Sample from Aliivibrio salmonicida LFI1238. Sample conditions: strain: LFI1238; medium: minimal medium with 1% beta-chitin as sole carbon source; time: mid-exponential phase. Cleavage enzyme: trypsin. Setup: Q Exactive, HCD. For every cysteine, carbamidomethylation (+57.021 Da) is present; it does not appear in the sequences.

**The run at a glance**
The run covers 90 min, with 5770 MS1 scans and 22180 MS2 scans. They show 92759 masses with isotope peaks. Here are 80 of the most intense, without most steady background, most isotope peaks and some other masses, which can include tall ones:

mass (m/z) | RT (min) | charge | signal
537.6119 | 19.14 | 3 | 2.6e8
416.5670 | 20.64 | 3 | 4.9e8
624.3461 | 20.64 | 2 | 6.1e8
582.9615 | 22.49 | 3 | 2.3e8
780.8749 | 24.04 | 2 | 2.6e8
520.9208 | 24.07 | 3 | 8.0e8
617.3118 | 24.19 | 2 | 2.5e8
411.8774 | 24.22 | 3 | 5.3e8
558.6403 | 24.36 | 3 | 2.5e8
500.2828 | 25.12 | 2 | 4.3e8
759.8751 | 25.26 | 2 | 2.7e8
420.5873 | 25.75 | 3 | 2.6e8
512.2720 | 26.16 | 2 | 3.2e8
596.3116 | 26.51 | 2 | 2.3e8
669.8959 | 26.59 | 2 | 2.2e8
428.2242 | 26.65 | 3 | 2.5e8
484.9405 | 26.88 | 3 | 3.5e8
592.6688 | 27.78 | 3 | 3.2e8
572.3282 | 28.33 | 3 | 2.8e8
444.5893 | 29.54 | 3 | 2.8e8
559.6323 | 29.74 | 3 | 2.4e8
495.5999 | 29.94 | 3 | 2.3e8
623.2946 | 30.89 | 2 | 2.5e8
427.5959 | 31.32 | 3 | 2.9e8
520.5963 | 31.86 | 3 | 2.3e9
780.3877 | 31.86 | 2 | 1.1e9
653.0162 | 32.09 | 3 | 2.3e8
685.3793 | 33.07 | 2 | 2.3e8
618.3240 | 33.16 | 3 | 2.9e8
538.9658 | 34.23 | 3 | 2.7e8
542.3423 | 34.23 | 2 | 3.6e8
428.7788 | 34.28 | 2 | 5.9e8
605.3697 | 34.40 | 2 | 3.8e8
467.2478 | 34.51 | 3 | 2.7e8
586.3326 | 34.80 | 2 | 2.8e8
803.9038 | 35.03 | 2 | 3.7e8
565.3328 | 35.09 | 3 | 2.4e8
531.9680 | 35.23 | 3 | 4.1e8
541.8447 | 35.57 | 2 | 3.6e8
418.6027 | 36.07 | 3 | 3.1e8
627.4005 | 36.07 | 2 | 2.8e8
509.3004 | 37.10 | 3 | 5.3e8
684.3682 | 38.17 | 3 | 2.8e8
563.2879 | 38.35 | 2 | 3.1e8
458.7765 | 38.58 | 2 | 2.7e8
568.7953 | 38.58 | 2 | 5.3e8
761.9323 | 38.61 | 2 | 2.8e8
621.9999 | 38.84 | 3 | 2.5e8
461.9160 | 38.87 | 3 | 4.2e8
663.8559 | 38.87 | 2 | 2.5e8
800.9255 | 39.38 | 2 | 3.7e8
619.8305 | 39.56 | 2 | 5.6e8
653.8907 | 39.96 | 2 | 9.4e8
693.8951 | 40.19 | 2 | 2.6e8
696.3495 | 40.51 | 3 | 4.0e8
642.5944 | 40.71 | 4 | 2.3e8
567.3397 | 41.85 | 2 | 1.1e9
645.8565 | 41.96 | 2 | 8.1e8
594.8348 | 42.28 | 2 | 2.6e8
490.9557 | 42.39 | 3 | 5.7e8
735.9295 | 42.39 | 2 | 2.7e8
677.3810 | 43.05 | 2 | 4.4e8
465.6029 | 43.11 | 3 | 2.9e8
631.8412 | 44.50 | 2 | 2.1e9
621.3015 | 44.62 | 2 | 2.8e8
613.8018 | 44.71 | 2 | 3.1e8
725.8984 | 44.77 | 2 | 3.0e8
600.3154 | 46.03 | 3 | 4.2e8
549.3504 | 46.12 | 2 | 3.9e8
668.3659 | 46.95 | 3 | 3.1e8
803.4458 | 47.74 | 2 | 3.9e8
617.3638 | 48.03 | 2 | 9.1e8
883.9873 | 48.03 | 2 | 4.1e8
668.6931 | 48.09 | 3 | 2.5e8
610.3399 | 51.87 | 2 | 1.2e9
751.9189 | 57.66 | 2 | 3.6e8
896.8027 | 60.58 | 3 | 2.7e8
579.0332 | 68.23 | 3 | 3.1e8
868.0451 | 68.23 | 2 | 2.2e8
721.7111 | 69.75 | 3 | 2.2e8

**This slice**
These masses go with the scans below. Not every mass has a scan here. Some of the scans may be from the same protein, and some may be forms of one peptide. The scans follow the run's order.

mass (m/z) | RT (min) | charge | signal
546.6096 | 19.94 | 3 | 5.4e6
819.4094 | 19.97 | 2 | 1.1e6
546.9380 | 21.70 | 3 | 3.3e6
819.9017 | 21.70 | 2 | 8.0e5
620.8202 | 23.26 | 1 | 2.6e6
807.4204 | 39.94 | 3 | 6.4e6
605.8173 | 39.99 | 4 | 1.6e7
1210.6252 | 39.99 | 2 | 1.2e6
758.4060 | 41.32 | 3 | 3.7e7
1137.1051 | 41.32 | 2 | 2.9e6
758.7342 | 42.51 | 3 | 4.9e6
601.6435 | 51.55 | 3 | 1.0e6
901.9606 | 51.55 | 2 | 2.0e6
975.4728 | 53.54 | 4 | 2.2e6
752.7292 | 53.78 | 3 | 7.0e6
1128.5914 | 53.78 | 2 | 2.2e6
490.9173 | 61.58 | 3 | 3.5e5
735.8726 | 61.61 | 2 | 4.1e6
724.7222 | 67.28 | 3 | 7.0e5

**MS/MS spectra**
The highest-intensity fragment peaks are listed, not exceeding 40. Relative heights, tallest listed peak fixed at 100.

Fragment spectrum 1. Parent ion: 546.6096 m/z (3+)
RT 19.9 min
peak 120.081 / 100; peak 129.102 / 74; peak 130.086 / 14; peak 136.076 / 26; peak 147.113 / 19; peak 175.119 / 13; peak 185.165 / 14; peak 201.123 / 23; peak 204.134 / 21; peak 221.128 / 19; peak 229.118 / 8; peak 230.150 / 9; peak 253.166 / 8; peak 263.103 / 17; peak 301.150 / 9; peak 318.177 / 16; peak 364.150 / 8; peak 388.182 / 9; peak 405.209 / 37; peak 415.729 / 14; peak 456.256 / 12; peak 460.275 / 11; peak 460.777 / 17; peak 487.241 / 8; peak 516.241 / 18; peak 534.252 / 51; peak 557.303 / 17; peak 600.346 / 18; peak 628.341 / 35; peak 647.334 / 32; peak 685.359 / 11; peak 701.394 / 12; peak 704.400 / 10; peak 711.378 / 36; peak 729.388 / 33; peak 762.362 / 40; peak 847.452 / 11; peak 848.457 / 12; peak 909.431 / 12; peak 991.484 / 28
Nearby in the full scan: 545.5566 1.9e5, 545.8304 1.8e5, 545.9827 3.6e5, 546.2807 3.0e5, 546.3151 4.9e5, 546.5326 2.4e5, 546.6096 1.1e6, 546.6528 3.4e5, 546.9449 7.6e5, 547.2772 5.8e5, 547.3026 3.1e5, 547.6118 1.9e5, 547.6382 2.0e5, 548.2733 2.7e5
Possible identities:
* LRGETATFDIESNGK (99%)
Protein: DNA-directed RNA polymerase subunit beta (rpoB, B6ENR3)
Peak identities:
- 120.081: imm. F
- 129.102: y1-H2O
- 534.252: y5
- 762.362: y7
- 405.209: y4
- 711.378: b7-H2O
- 628.341: b6
- 729.388: b7
- 647.334: y6
- 991.484: b9
- 201.123: internal DI-CO
- 204.134: y2
- 147.113: y1
- 600.346: a6
- 516.241: y5-H2O
- 557.303: b5
- 263.103: internal FD
- 318.177: y3
- 130.086: y1-NH3
- 909.431: y8
- 456.256: b4
- 701.394: a7
- 388.182: y4-NH3
- 301.150: y3-NH3
- 229.118: internal DI
- 364.150: internal TFD
- 253.166: b2-NH3
- 487.241: b9-H2O^2

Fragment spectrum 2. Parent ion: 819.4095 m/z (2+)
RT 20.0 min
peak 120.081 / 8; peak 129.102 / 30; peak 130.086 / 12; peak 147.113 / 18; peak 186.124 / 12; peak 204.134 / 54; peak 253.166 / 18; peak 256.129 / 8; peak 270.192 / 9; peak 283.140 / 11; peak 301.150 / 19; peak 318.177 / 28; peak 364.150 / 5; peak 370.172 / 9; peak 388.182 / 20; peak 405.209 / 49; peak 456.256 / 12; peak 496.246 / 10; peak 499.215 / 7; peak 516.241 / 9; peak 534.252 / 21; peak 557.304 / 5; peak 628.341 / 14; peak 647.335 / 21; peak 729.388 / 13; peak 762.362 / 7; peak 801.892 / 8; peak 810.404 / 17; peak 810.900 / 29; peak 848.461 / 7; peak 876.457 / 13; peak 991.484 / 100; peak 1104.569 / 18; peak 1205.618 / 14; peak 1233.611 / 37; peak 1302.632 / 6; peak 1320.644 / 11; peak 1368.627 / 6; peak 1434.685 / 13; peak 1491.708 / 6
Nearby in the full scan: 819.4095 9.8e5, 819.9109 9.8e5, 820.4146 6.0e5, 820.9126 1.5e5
The same neutral mass as scan 1, in a different charge state and at about the same time. Shared peaks include scan 1's b9, y1, y2, y3, y4, y5, y6 and y7.
Possible identities:
* LRGETATFDIESNGK (99%)
Protein: DNA-directed RNA polymerase subunit beta (rpoB, B6ENR3)
Peak identities:
- 991.484: b9
- 204.134: y2
- 405.209: y4
- 1233.611: b11
- 129.102: y1-H2O
- 810.900: precursor-NH3^2
- 318.177: y3
- 647.335: y6
- 534.252: y5
- 388.182: y4-NH3
- 301.150: y3-NH3
- 1104.569: b10
- 253.166: b2-NH3
- 147.113: y1
- 810.404: precursor-H2O^2
- 628.341: b6
- 1205.618: a11
- 876.457: b8
- 729.388: b7
- 1434.685: b13
- 186.124: y2-H2O
- 130.086: y1-NH3
- 456.256: b4
- 1320.644: b12
- 496.246: b9^2
- 516.241: y5-H2O
- 270.192: b2
- 120.081: imm. F
- 848.461: a8
- 762.362: y7
- 1302.632: b12-H2O
- 1491.708: b14
- 1368.627: y13
- 364.150: internal TFD
- 557.304: b5

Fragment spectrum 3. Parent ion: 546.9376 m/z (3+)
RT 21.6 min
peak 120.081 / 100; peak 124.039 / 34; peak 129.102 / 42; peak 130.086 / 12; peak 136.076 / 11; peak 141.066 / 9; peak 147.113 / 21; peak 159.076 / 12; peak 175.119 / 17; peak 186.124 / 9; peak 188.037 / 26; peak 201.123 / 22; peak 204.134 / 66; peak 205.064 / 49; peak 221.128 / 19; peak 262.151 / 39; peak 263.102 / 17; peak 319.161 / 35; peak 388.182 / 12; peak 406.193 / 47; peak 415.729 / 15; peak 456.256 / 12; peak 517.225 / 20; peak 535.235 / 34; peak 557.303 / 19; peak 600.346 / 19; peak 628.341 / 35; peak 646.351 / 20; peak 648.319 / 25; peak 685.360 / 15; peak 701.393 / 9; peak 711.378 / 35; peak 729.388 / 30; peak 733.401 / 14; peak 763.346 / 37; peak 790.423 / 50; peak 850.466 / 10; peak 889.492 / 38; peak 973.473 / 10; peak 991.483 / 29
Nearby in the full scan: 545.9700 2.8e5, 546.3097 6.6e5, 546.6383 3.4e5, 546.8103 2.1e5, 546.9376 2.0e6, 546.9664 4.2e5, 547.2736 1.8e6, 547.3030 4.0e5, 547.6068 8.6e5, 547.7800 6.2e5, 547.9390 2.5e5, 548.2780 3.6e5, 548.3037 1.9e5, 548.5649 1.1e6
Against scan 1, the neutral mass is about 0.98 Da heavier. Shared peaks include that scan's b4, b5, b6, b7, b9, y1 and y2. Shifted by that mass: scan 1's y3 to 319.161, y4 to 406.193, y5 to 535.235, y6 to 648.319, y7 to 763.346.
Possible identities:
* LRGETATFDIESN[Deamidated]GK (99%)
Protein: DNA-directed RNA polymerase subunit beta (rpoB, B6ENR3)
Peak identities:
- 120.081: imm. F
- 204.134: y2
- 406.193: y4
- 129.102: y1-H2O
- 763.346: y7
- 711.378: b7-H2O
- 319.161: y3
- 628.341: b6
- 535.235: y5
- 729.388: b7
- 991.483: b9
- 648.319: y6
- 147.113: y1
- 517.225: y5-H2O
- 557.303: b5
- 600.346: a6
- 263.102: internal FD
- 456.256: b4
- 130.086: y1-NH3
- 388.182: y4-H2O
- 973.473: b9-H2O
- 186.124: y2-H2O
- 701.393: a7

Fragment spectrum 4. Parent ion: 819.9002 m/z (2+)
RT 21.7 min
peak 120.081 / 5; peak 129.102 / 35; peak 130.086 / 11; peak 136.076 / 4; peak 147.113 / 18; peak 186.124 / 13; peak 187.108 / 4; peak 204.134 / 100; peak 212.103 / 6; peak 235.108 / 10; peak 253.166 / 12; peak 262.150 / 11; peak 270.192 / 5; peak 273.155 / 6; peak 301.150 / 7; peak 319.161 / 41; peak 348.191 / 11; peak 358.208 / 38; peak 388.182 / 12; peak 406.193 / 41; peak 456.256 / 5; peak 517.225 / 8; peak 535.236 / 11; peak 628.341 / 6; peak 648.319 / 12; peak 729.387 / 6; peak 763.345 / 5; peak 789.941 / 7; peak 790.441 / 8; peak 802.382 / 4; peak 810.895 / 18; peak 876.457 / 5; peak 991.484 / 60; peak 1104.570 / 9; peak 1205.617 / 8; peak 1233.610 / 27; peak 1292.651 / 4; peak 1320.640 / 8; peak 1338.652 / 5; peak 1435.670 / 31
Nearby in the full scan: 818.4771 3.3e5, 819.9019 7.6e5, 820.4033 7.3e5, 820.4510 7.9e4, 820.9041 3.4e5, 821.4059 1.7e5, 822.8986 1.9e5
Same neutral mass as scan 3, in a different charge state and at about the same time. Shared peaks include that scan's b9, y1, y2, y3, y4, y5, y6 and y7.
Possible identities:
* LRGETATFDIESN[Deamidated]GK (99%)
Protein: DNA-directed RNA polymerase subunit beta (rpoB, B6ENR3)
Peak identities:
- 204.134: y2
- 991.484: b9
- 319.161: y3
- 406.193: y4
- 129.102: y1-H2O
- 1435.670: b13
- 1233.610: b11
- 147.113: y1
- 810.895: precursor-H2O^2
- 186.124: y2-H2O
- 648.319: y6
- 388.182: y4-H2O
- 253.166: b2-NH3
- 535.236: y5
- 130.086: y1-NH3
- 1104.570: b10
- 1320.640: b12
- 517.225: y5-H2O
- 1205.617: a11
- 301.150: y3-H2O
- 729.387: b7
- 628.341: b6
- 876.457: b8
- 456.256: b4
- 270.192: b2
- 763.345: y7
- 120.081: imm. F
- 1292.651: a12
- 187.108: y2-NH3

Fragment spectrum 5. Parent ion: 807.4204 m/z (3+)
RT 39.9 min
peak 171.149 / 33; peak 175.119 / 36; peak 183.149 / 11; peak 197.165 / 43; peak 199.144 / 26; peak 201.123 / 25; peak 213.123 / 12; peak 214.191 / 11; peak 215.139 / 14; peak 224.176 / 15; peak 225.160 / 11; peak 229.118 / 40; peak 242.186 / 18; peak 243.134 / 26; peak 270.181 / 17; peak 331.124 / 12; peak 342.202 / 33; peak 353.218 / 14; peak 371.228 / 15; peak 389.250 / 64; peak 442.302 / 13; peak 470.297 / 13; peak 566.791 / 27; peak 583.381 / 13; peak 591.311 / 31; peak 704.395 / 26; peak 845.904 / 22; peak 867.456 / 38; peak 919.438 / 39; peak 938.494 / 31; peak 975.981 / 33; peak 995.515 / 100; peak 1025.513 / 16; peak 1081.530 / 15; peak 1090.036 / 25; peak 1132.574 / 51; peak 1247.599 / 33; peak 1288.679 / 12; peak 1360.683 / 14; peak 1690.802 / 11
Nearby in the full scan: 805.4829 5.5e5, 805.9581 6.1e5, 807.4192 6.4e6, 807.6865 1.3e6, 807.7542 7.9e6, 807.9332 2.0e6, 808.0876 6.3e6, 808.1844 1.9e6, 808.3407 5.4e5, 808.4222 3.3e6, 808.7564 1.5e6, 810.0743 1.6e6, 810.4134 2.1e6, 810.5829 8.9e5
Possible identities:
* KIEVLFTNDLDHGAYISDTLR (98%)
Protein: DNA-directed RNA polymerase subunit beta (rpoB, B6ENR3)
Peak identities:
- 995.515: y9
- 389.250: y3
- 1132.574: y10
- 229.118: internal EV
- 919.438: y16^2
- 867.456: y7
- 175.119: y1
- 1247.599: y11
- 975.981: y17^2
- 342.202: internal IEV
- 591.311: y5
- 938.494: y8
- 566.791: y10^2
- 704.395: y6
- 243.134: internal IE
- 1090.036: y19^2
- 201.123: internal IS
- 845.904: y15^2
- 242.186: b2
- 1025.513: y18^2
- 371.228: b3
- 1081.530: y19-NH3^2
- 224.176: b2-H2O
- 353.218: b3-H2O
- 215.139: internal TL
- 1360.683: y12
- 583.381: b5
- 470.297: b4
- 442.302: a4
- 331.124: internal TND
- 1288.679: b11
- 1690.802: y15
- 214.191: a2
- 225.160: b2-NH3

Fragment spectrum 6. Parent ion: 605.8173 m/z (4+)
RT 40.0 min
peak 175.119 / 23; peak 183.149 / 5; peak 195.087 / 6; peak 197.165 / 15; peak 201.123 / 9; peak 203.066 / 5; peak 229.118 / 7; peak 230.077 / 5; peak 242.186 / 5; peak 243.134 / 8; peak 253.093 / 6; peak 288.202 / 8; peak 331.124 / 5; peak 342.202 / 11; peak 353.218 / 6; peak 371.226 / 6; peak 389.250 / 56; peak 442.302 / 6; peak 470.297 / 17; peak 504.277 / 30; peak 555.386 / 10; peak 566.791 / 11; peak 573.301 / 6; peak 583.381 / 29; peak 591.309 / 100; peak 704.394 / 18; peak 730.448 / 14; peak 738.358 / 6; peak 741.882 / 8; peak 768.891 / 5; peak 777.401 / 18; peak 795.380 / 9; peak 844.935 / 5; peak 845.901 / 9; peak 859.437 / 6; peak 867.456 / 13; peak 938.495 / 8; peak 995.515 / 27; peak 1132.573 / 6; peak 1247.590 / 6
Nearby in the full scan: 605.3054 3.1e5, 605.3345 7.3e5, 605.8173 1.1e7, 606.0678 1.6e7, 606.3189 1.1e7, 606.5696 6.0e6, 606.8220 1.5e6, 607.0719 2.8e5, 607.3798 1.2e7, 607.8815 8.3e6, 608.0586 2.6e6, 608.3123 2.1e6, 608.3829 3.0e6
Same neutral mass as scan 5, in a different charge state and at about the same time. The peaks in common include scan 5's y6, y7, y8, y9, y10, y10^2, y11 and y15^2.
Possible identities:
* KIEVLFTNDLDHGAYISDTLR (99%)
Protein: DNA-directed RNA polymerase subunit beta (rpoB, B6ENR3)
Peak identities:
- 591.309: y5
- 389.250: y3
- 504.277: y4
- 583.381: b5
- 995.515: y9
- 175.119: y1
- 704.394: y6
- 777.401: b14^2
- 470.297: b4
- 730.448: b6
- 867.456: y7
- 342.202: internal IEV
- 566.791: y10^2
- 555.386: a5
- 795.380: y14^2
- 845.901: y15^2
- 201.123: internal IS
- 741.882: b13^2
- 288.202: y2
- 938.495: y8
- 243.134: internal IE
- 229.118: internal EV
- 195.087: internal HG
- 738.358: y13^2
- 1132.573: y10
- 253.093: internal DH
- 371.226: b3
- 1247.590: y11
- 442.302: a4
- 353.218: b3-H2O
- 573.301: y5-H2O
- 768.891: b14-NH3^2
- 230.077: internal ND
- 242.186: b2
- 331.124: internal TND
- 203.066: internal SD

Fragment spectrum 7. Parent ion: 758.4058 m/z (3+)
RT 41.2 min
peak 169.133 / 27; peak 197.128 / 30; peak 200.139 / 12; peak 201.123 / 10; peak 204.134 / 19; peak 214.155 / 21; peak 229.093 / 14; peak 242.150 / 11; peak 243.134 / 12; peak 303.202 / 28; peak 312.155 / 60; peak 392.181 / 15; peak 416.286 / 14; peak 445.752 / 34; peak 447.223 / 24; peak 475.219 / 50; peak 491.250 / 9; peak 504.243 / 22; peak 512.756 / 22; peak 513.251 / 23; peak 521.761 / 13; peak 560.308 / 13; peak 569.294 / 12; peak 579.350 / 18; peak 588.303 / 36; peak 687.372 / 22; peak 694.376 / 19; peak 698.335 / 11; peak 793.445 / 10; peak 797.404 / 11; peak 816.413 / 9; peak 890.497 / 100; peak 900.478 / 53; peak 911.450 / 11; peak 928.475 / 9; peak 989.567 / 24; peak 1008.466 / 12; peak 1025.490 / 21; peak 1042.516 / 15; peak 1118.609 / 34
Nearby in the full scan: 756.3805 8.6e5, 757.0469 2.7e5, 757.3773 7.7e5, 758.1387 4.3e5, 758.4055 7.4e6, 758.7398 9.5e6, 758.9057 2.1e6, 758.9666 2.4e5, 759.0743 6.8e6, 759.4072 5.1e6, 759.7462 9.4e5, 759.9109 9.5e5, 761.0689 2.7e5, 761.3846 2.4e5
Possible identities:
* QLTKDEVNNIEVPVDYIVGK (99%)
Protein: DNA-directed RNA polymerase subunit beta (rpoB, B6ENR3)
Peak identities:
- 890.497: y8
- 312.155: internal PVD
- 900.478: a8
- 475.219: internal PVDY
- 588.303: internal PVDYI
- 1118.609: y10
- 445.752: y8^2
- 197.128: internal VP
- 303.202: y3
- 169.133: internal VP-CO
- 989.567: y9
- 513.251: b9-NH3^2
- 687.372: internal PVDYIV
- 512.756: b9-H2O^2
- 214.155: a2
- 1025.490: b9-NH3
- 694.376: y6
- 204.134: y2
- 579.350: y5
- 392.181: internal DYI
- 1042.516: b9
- 229.093: internal NN
- 416.286: y4
- 521.761: b9^2
- 569.294: b5-NH3
- 243.134: internal IE
- 242.150: b2
- 698.335: b6-NH3
- 797.404: b7-NH3
- 911.450: b8-NH3
- 793.445: y7
- 928.475: b8
- 491.250: internal VDYI

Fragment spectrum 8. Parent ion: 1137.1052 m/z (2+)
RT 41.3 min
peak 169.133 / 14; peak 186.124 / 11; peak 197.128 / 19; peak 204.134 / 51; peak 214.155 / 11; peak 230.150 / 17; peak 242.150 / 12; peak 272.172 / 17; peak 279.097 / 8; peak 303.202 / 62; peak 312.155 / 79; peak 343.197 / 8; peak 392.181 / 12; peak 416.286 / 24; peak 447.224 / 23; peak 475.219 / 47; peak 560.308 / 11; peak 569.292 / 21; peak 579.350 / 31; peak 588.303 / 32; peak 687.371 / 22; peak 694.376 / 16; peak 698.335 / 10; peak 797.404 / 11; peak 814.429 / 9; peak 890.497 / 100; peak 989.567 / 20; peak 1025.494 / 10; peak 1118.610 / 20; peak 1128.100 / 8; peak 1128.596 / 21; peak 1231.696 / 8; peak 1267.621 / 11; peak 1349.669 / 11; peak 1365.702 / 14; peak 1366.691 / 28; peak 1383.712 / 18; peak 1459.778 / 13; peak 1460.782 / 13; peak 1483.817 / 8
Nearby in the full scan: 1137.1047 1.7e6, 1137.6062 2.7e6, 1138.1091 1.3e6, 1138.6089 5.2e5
Same neutral mass as scan 7, in a different charge state and at about the same time. The peaks in common include scan 7's y2, y3, y4, y5, y6, y8, y9 and y10.
Possible identities:
* QLTKDEVNNIEVPVDYIVGK (99%)
Protein: DNA-directed RNA polymerase subunit beta (rpoB, B6ENR3)
Peak identities:
- 890.497: y8
- 312.155: internal PVD
- 303.202: y3
- 204.134: y2
- 475.219: internal PVDY
- 588.303: internal PVDYI
- 579.350: y5
- 1366.691: b12-NH3
- 416.286: y4
- 687.371: internal PVDYIV
- 569.292: b5-NH3
- 1128.596: precursor-NH3^2
- 1118.610: y10
- 989.567: y9
- 197.128: internal VP
- 1383.712: b12
- 230.150: internal TK
- 694.376: y6
- 1365.702: b12-H2O
- 169.133: internal VP-CO
- 1460.782: y13 M+1
- 1459.778: y13
- 242.150: b2
- 392.181: internal DYI
- 214.155: a2
- 186.124: y2-H2O
- 1267.621: b11-NH3
- 797.404: b7-NH3
- 1025.494: b9-NH3
- 698.335: b6-NH3
- 814.429: b7
- 279.097: internal DY
- 1231.696: y11
- 343.197: b3
- 1128.100: precursor-H2O^2

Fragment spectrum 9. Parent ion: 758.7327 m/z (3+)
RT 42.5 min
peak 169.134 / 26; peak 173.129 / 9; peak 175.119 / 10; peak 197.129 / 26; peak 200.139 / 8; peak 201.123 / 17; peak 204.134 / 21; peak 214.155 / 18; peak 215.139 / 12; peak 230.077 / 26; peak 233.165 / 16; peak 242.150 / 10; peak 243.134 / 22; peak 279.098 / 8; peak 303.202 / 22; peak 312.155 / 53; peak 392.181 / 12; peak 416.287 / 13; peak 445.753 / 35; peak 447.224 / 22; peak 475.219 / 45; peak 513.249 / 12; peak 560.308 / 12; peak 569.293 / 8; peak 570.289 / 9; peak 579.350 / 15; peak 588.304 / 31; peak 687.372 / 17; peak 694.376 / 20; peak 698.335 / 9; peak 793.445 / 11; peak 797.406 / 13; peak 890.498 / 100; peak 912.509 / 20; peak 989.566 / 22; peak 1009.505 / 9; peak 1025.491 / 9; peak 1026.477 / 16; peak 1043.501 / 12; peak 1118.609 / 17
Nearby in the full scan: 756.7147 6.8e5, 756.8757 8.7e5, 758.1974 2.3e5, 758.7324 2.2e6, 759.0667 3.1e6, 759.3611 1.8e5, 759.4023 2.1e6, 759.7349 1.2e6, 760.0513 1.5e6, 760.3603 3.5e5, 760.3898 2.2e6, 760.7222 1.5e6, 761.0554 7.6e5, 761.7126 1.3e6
Possible identities:
* Q[Deamidated]LTKDEVNNIEVPVDYIVGK (45%)
* QLTKDEVNN[Deamidated]IEVPVDYIVGK (25%)
* QLTKDEVN[Deamidated]NIEVPVDYIVGK (25%)
Protein: DNA-directed RNA polymerase subunit beta (rpoB, B6ENR3)
Peak identities under the best match:
- 890.498: y8
- 312.155: internal PVD
- 475.219: internal PVDY
- 445.753: y8^2
- 588.304: internal PVDYI
- 169.134: internal VP-CO
- 197.129: internal VP
- 303.202: y3
- 989.566: y9
- 243.134: b2
- 204.134: y2
- 694.376: y6
- 1118.609: y10
- 687.372: internal PVDYIV
- 1026.477: b9-NH3
- 579.350: y5
- 797.406: b7-H2O
- 416.287: y4
- 392.181: internal DYI
- 1043.501: b9
- 513.249: b9-H2O^2
- 215.139: a2
- 793.445: y7
- 698.335: b6-H2O
- 1025.491: b9-H2O
- 569.293: b5-H2O
- 279.098: internal DY

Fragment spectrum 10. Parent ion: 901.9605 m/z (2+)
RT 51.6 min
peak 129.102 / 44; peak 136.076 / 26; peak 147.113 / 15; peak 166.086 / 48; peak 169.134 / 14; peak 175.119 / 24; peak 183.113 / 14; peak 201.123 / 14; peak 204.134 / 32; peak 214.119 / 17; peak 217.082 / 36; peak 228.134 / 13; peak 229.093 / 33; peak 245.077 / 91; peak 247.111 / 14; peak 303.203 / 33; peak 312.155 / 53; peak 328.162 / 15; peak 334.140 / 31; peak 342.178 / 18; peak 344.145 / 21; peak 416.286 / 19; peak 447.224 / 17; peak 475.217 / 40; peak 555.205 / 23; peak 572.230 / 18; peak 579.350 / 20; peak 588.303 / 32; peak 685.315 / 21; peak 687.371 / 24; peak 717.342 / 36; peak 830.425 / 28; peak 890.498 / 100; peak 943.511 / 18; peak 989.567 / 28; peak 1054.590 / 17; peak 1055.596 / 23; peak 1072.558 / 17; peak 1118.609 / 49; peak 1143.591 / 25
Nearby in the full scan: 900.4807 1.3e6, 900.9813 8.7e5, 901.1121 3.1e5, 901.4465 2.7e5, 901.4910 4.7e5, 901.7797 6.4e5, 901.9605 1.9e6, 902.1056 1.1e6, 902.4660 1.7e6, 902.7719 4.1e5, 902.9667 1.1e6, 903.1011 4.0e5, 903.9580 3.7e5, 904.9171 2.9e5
Compared with scan 7, the neutral mass is about 470.29 Da lighter. The peaks in common include scan 7's y2, y3, y4, y5, y8, y9 and y10. Moved by the same mass: scan 7's b9 to 572.230 (b5 here).
Possible identities:
* DEVNNIEVPVDYIVGK (99%)
Protein: DNA-directed RNA polymerase subunit beta (rpoB, B6ENR3)
Peak identities:
- 890.498: y8
- 245.077: b2
- 312.155: internal PVD
- 1118.609: y10
- 129.102: y1-H2O
- 475.217: internal PVDY
- 217.082: a2
- 229.093: internal NN
- 303.203: y3
- 588.303: internal PVDYI
- 204.134: y2
- 989.567: y9
- 136.076: imm. Y
- 687.371: internal PVDYIV
- 555.205: b5-NH3
- 685.315: b6
- 344.145: b3
- 579.350: y5
- 416.286: y4
- 572.230: b5
- 342.178: internal NNI
- 214.119: internal VN
- 328.162: internal VNN
- 147.113: y1
- 228.134: internal NI

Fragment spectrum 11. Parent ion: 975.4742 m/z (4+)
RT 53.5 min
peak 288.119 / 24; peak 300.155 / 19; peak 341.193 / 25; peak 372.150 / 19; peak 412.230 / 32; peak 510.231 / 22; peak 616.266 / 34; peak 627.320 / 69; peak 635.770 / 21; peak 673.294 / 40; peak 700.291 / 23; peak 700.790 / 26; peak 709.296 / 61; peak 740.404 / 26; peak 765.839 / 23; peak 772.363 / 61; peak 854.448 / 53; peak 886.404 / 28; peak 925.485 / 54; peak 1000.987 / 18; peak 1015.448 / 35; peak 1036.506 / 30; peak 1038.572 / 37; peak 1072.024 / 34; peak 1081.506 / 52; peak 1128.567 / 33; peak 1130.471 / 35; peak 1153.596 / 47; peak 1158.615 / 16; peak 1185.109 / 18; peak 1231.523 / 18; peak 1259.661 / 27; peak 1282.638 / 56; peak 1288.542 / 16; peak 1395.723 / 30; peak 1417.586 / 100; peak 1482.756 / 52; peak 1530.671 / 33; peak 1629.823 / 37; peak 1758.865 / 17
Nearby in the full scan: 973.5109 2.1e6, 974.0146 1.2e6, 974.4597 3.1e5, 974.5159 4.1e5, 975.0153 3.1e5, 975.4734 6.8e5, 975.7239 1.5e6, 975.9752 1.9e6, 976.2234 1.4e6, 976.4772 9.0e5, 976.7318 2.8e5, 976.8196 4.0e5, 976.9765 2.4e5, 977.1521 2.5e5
Possible identities:
* VASHDYVNEDTGEIIIAANQEFSLEDLANLSQAGHK (99%)
Protein: DNA-directed RNA polymerase subunit beta (rpoB, B6ENR3)
Peak identities:
- 1417.586: b13
- 627.320: y6
- 772.363: b7
- 709.296: b13^2
- 1282.638: y12
- 925.485: y9
- 854.448: y8
- 1482.756: y14
- 1153.596: y11
- 673.294: b6
- 1038.572: y10
- 1629.823: y15
- 1015.448: b9
- 1130.471: b10
- 1072.024: y20^2
- 616.266: b11^2
- 1530.671: b14
- 1128.567: y21^2
- 412.230: y4
- 1395.723: y13
- 1036.506: y19^2
- 886.404: b8
- 700.790: b13-NH3^2
- 740.404: y7
- 341.193: y3
- 288.119: internal TGE
- 765.839: b14^2
- 700.291: b13-H2O^2
- 510.231: b5
- 635.770: b12-H2O^2
- 372.150: internal NQE
- 300.155: internal GEI
- 1000.987: y18^2
- 1185.109: y22^2
- 1231.523: b11
- 1758.865: y16
- 1288.542: b12

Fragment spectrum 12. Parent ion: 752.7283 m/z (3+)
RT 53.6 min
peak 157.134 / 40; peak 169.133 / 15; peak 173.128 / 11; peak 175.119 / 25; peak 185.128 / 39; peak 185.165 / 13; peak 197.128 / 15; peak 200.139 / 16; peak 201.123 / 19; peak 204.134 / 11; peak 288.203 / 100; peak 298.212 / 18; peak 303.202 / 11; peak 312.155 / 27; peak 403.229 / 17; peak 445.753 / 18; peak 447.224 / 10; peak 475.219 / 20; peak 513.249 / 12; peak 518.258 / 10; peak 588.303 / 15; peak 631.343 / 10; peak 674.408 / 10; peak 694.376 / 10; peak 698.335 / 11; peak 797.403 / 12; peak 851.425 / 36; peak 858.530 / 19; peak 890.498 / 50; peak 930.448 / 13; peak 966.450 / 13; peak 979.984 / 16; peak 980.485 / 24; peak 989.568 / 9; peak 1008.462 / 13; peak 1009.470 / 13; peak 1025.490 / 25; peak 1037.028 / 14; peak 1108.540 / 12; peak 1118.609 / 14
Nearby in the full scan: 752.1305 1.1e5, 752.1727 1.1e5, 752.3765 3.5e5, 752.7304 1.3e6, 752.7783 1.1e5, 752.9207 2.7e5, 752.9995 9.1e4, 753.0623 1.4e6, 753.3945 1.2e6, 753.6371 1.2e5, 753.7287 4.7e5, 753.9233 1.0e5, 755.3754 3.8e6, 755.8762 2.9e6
Relative to scan 7, the neutral mass is about 17.03 Da lighter. The peaks in common include scan 7's y2, y3, y6, y8, y8^2, y9 and y10. Moved by the same mass, divided by the ion's charge: that scan's b9 to 1025.490, b9^2 to 513.249.
Possible identities:
* [Gln->pyro-Glu]-QLTKDEVNNIEVPVDYIVGK (90%)
Protein: DNA-directed RNA polymerase subunit beta (rpoB, B6ENR3)
Peak identities:
- 890.498: y8
- 312.155: internal PVD
- 1025.490: b9
- 475.219: internal PVDY
- 445.753: y8^2
- 588.303: internal PVDYI
- 197.128: a2
- 1118.609: y10
- 1009.470: b9-NH3 M+1
- 1008.462: b9-NH3
- 797.403: b7
- 513.249: b9^2
- 204.134: y2
- 303.202: y3
- 698.335: b6
- 447.224: b8-H2O^2
- 694.376: y6
- 989.568: y9

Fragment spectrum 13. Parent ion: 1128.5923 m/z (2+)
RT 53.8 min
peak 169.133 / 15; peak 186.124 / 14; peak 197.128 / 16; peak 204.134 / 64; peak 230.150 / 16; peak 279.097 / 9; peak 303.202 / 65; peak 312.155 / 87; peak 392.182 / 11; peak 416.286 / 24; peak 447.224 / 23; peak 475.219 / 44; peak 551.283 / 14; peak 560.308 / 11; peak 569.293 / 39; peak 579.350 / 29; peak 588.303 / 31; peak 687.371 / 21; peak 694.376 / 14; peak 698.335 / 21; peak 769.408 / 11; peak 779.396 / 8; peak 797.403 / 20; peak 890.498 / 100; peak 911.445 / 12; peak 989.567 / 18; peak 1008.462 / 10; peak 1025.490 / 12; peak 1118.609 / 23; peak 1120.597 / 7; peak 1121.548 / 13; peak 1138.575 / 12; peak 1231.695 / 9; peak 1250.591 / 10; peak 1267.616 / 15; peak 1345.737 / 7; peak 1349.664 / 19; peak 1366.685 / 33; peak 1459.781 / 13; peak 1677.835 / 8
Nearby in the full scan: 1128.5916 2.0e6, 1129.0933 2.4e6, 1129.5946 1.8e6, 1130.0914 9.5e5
The same neutral mass as scan 12, at another charge and at about the same time. The peaks in common include that scan's b7, b9, y2, y3, y6, y8, y9 and y10.
Possible identities:
* [Gln->pyro-Glu]-QLTKDEVNNIEVPVDYIVGK (99%)
Protein: DNA-directed RNA polymerase subunit beta (rpoB, B6ENR3)
Peak identities:
- 890.498: y8
- 312.155: internal PVD
- 303.202: y3
- 204.134: y2
- 475.219: internal PVDY
- 569.293: b5
- 1366.685: b12
- 588.303: internal PVDYI
- 579.350: y5
- 416.286: y4
- 1118.609: y10
- 687.371: internal PVDYIV
- 698.335: b6
- 797.403: b7
- 1349.664: b12-NH3
- 989.567: y9
- 230.150: internal TK
- 197.128: a2
- 1267.616: b11
- 551.283: b5-H2O
- 694.376: y6
- 186.124: y2-H2O
- 1459.781: y13
- 1121.548: b10-NH3
- 1025.490: b9
- 911.445: b8
- 1138.575: b10
- 769.408: a7
- 392.182: internal DYI
- 1008.462: b9-NH3
- 1250.591: b11-NH3
- 279.097: internal DY
- 1231.695: y11
- 779.396: b7-H2O
- 1677.835: b15
- 1345.737: y12

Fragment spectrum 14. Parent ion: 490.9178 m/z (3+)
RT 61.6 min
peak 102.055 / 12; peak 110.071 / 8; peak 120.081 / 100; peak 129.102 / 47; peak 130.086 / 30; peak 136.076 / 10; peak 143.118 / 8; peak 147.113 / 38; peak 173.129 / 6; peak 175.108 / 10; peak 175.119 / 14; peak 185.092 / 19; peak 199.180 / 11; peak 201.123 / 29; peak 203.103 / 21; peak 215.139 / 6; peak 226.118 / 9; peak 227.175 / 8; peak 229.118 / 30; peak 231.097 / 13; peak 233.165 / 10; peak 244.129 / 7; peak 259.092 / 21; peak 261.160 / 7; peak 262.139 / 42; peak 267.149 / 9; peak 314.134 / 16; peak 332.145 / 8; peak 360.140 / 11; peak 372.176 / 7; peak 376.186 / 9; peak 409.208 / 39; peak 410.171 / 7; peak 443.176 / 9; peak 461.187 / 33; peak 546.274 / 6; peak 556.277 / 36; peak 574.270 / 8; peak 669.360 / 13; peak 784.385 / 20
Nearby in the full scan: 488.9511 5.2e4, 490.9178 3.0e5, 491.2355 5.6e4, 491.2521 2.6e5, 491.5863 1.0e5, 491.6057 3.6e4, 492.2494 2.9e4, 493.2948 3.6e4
Possible identities:
* TTEEILDLFFDK (99%)
Protein: DNA-directed RNA polymerase subunit beta (rpoB, B6ENR3)
Peak identities:
- 120.081: imm. F
- 129.102: y1-H2O
- 262.139: y2
- 409.208: y3
- 147.113: y1
- 556.277: y4
- 461.187: b4
- 130.086: y1-NH3
- 229.118: internal LD
- 201.123: internal LD-CO
- 203.103: b2
- 259.092: internal EE
- 784.385: y6
- 185.092: b2-H2O
- 314.134: b3-H2O
- 231.097: internal TE
- 669.360: y5
- 102.055: imm. E
- 199.180: internal IL-CO
- 360.140: internal TEE
- 175.108: a2
- 233.165: internal LF-CO
- 376.186: internal DLF
- 443.176: b4-H2O
- 332.145: b3
- 574.270: b5
- 227.175: internal IL
- 261.160: internal LF
- 372.176: internal EEI
- 410.171: internal FFD
- 244.129: y2-H2O
- 546.274: a5

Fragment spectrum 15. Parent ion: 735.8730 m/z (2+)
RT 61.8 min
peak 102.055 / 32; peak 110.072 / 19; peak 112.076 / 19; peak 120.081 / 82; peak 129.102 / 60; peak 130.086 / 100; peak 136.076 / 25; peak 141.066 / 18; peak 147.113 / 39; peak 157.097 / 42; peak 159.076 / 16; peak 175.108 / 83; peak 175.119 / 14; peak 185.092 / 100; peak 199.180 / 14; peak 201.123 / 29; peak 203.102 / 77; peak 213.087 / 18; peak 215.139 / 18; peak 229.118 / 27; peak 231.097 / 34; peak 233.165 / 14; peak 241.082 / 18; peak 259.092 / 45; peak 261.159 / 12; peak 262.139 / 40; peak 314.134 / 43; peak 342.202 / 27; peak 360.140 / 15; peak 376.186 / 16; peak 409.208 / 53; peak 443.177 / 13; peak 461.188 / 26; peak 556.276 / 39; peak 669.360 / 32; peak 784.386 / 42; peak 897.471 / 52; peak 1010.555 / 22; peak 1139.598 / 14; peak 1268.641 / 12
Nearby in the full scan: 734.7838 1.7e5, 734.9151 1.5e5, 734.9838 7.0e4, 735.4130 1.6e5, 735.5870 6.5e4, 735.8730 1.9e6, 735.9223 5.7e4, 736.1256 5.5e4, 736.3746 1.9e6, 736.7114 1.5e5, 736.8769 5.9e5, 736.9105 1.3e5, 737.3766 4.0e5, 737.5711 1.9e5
The same neutral mass as scan 14, at another charge and at about the same time. Shared peaks include that scan's b2, b4, y1, y2, y3, y4, y5 and y6.
Possible identities:
* TTEEILDLFFDK (99%)
Protein: DNA-directed RNA polymerase subunit beta (rpoB, B6ENR3)
Peak identities:
- 185.092: b2-H2O
- 130.086: y1-NH3
- 175.108: a2
- 120.081: imm. F
- 203.102: b2
- 129.102: y1-H2O
- 409.208: y3
- 897.471: y7
- 259.092: internal EE
- 314.134: b3-H2O
- 784.386: y6
- 262.139: y2
- 147.113: y1
- 556.276: y4
- 231.097: internal TE
- 102.055: imm. E
- 669.360: y5
- 201.123: internal LD-CO
- 229.118: internal LD
- 342.202: internal ILD
- 461.188: b4
- 1010.555: y8
- 213.087: internal TE-H2O
- 241.082: internal EE-H2O
- 376.186: internal DLF
- 360.140: internal TEE
- 1139.598: y9
- 233.165: internal LF-CO
- 443.177: b4-H2O
- 1268.641: y10
- 261.159: internal LF

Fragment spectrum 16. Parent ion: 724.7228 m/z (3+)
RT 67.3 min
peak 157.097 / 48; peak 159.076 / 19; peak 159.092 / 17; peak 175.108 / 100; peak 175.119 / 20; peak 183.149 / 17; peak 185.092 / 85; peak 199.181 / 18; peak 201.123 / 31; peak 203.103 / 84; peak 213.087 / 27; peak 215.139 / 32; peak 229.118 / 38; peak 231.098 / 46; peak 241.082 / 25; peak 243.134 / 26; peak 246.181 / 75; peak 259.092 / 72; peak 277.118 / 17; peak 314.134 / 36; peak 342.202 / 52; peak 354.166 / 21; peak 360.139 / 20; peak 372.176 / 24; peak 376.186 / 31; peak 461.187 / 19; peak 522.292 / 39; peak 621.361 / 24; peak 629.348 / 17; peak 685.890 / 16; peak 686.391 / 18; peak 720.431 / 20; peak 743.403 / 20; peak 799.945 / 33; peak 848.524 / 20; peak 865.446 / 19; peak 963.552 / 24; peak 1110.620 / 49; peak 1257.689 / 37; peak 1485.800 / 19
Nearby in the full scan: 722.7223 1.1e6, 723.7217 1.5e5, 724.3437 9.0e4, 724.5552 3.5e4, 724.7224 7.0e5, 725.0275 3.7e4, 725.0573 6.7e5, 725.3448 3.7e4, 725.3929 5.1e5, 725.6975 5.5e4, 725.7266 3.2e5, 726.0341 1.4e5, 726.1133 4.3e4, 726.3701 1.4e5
Relative to scan 14, the neutral mass is about 701.41 Da heavier. Shared peaks include scan 14's b2 and b4. Shifted by that mass: that scan's y1 to 848.524 (y7 here), y2 to 963.552 (y8 here), y3 to 1110.620 (y9 here), y4 to 1257.689 (y10 here), y6 to 1485.800 (y12 here).
Possible identities:
* TTEEILDLFFDKVVFEVK (99%)
Protein: DNA-directed RNA polymerase subunit beta (rpoB, B6ENR3)
Peak identities:
- 175.108: a2
- 185.092: b2-H2O
- 203.103: b2
- 246.181: y2
- 259.092: internal EE
- 342.202: internal ILD
- 1110.620: y9
- 231.098: internal TE
- 522.292: y4
- 229.118: internal LD
- 1257.689: y10
- 314.134: b3-H2O
- 799.945: y13^2
- 215.139: internal EI-CO
- 201.123: internal LD-CO
- 376.186: internal DLF
- 213.087: internal TE-H2O
- 243.134: internal EI
- 241.082: internal EE-H2O
- 963.552: y8
- 621.361: y5
- 372.176: internal EEI
- 354.166: internal EEI-H2O
- 743.403: y12^2
- 720.431: y6
- 360.139: internal TEE
- 848.524: y7
- 1485.800: y12
- 461.187: b4
- 686.391: y11^2 M+1
- 277.118: internal FE
- 629.348: y10^2
- 685.890: y11^2

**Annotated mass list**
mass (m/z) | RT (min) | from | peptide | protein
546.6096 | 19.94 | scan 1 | LRGETATFDIESNGK | rpoB
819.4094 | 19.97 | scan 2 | LRGETATFDIESNGK | rpoB
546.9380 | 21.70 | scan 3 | LRGETATFDIESN[Deamidated]GK | rpoB
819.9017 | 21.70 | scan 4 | LRGETATFDIESN[Deamidated]GK | rpoB
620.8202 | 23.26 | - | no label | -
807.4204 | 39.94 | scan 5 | KIEVLFTNDLDHGAYISDTLR | rpoB
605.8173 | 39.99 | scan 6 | KIEVLFTNDLDHGAYISDTLR | rpoB
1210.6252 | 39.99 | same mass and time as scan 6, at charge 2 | KIEVLFTNDLDHGAYISDTLR | rpoB
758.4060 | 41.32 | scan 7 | QLTKDEVNNIEVPVDYIVGK | rpoB
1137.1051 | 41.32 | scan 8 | QLTKDEVNNIEVPVDYIVGK | rpoB
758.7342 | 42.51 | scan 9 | Q[Deamidated]LTKDEVNNIEVPVDYIVGK (site uncertain) | rpoB
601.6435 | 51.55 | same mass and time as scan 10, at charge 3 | DEVNNIEVPVDYIVGK | rpoB
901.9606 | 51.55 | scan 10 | DEVNNIEVPVDYIVGK | rpoB
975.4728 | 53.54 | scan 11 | VASHDYVNEDTGEIIIAANQEFSLEDLANLSQAGHK | rpoB
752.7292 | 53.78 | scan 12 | [Gln->pyro-Glu]-QLTKDEVNNIEVPVDYIVGK | rpoB
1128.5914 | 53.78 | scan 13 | [Gln->pyro-Glu]-QLTKDEVNNIEVPVDYIVGK | rpoB
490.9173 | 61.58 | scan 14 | TTEEILDLFFDK | rpoB
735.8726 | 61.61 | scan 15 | TTEEILDLFFDK | rpoB
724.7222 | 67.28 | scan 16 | TTEEILDLFFDKVVFEVK | rpoB

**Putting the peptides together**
- Scans 1, 2, 3, 4, 5, 6, 7, 8, 9, 10, 11, 12, 13, 14, 15 and 16: 7 peptides of DNA-directed RNA polymerase subunit beta (rpoB, B6ENR3). These scans cover residues 216-233, 246-260 and 276-352 of its 1342 residues.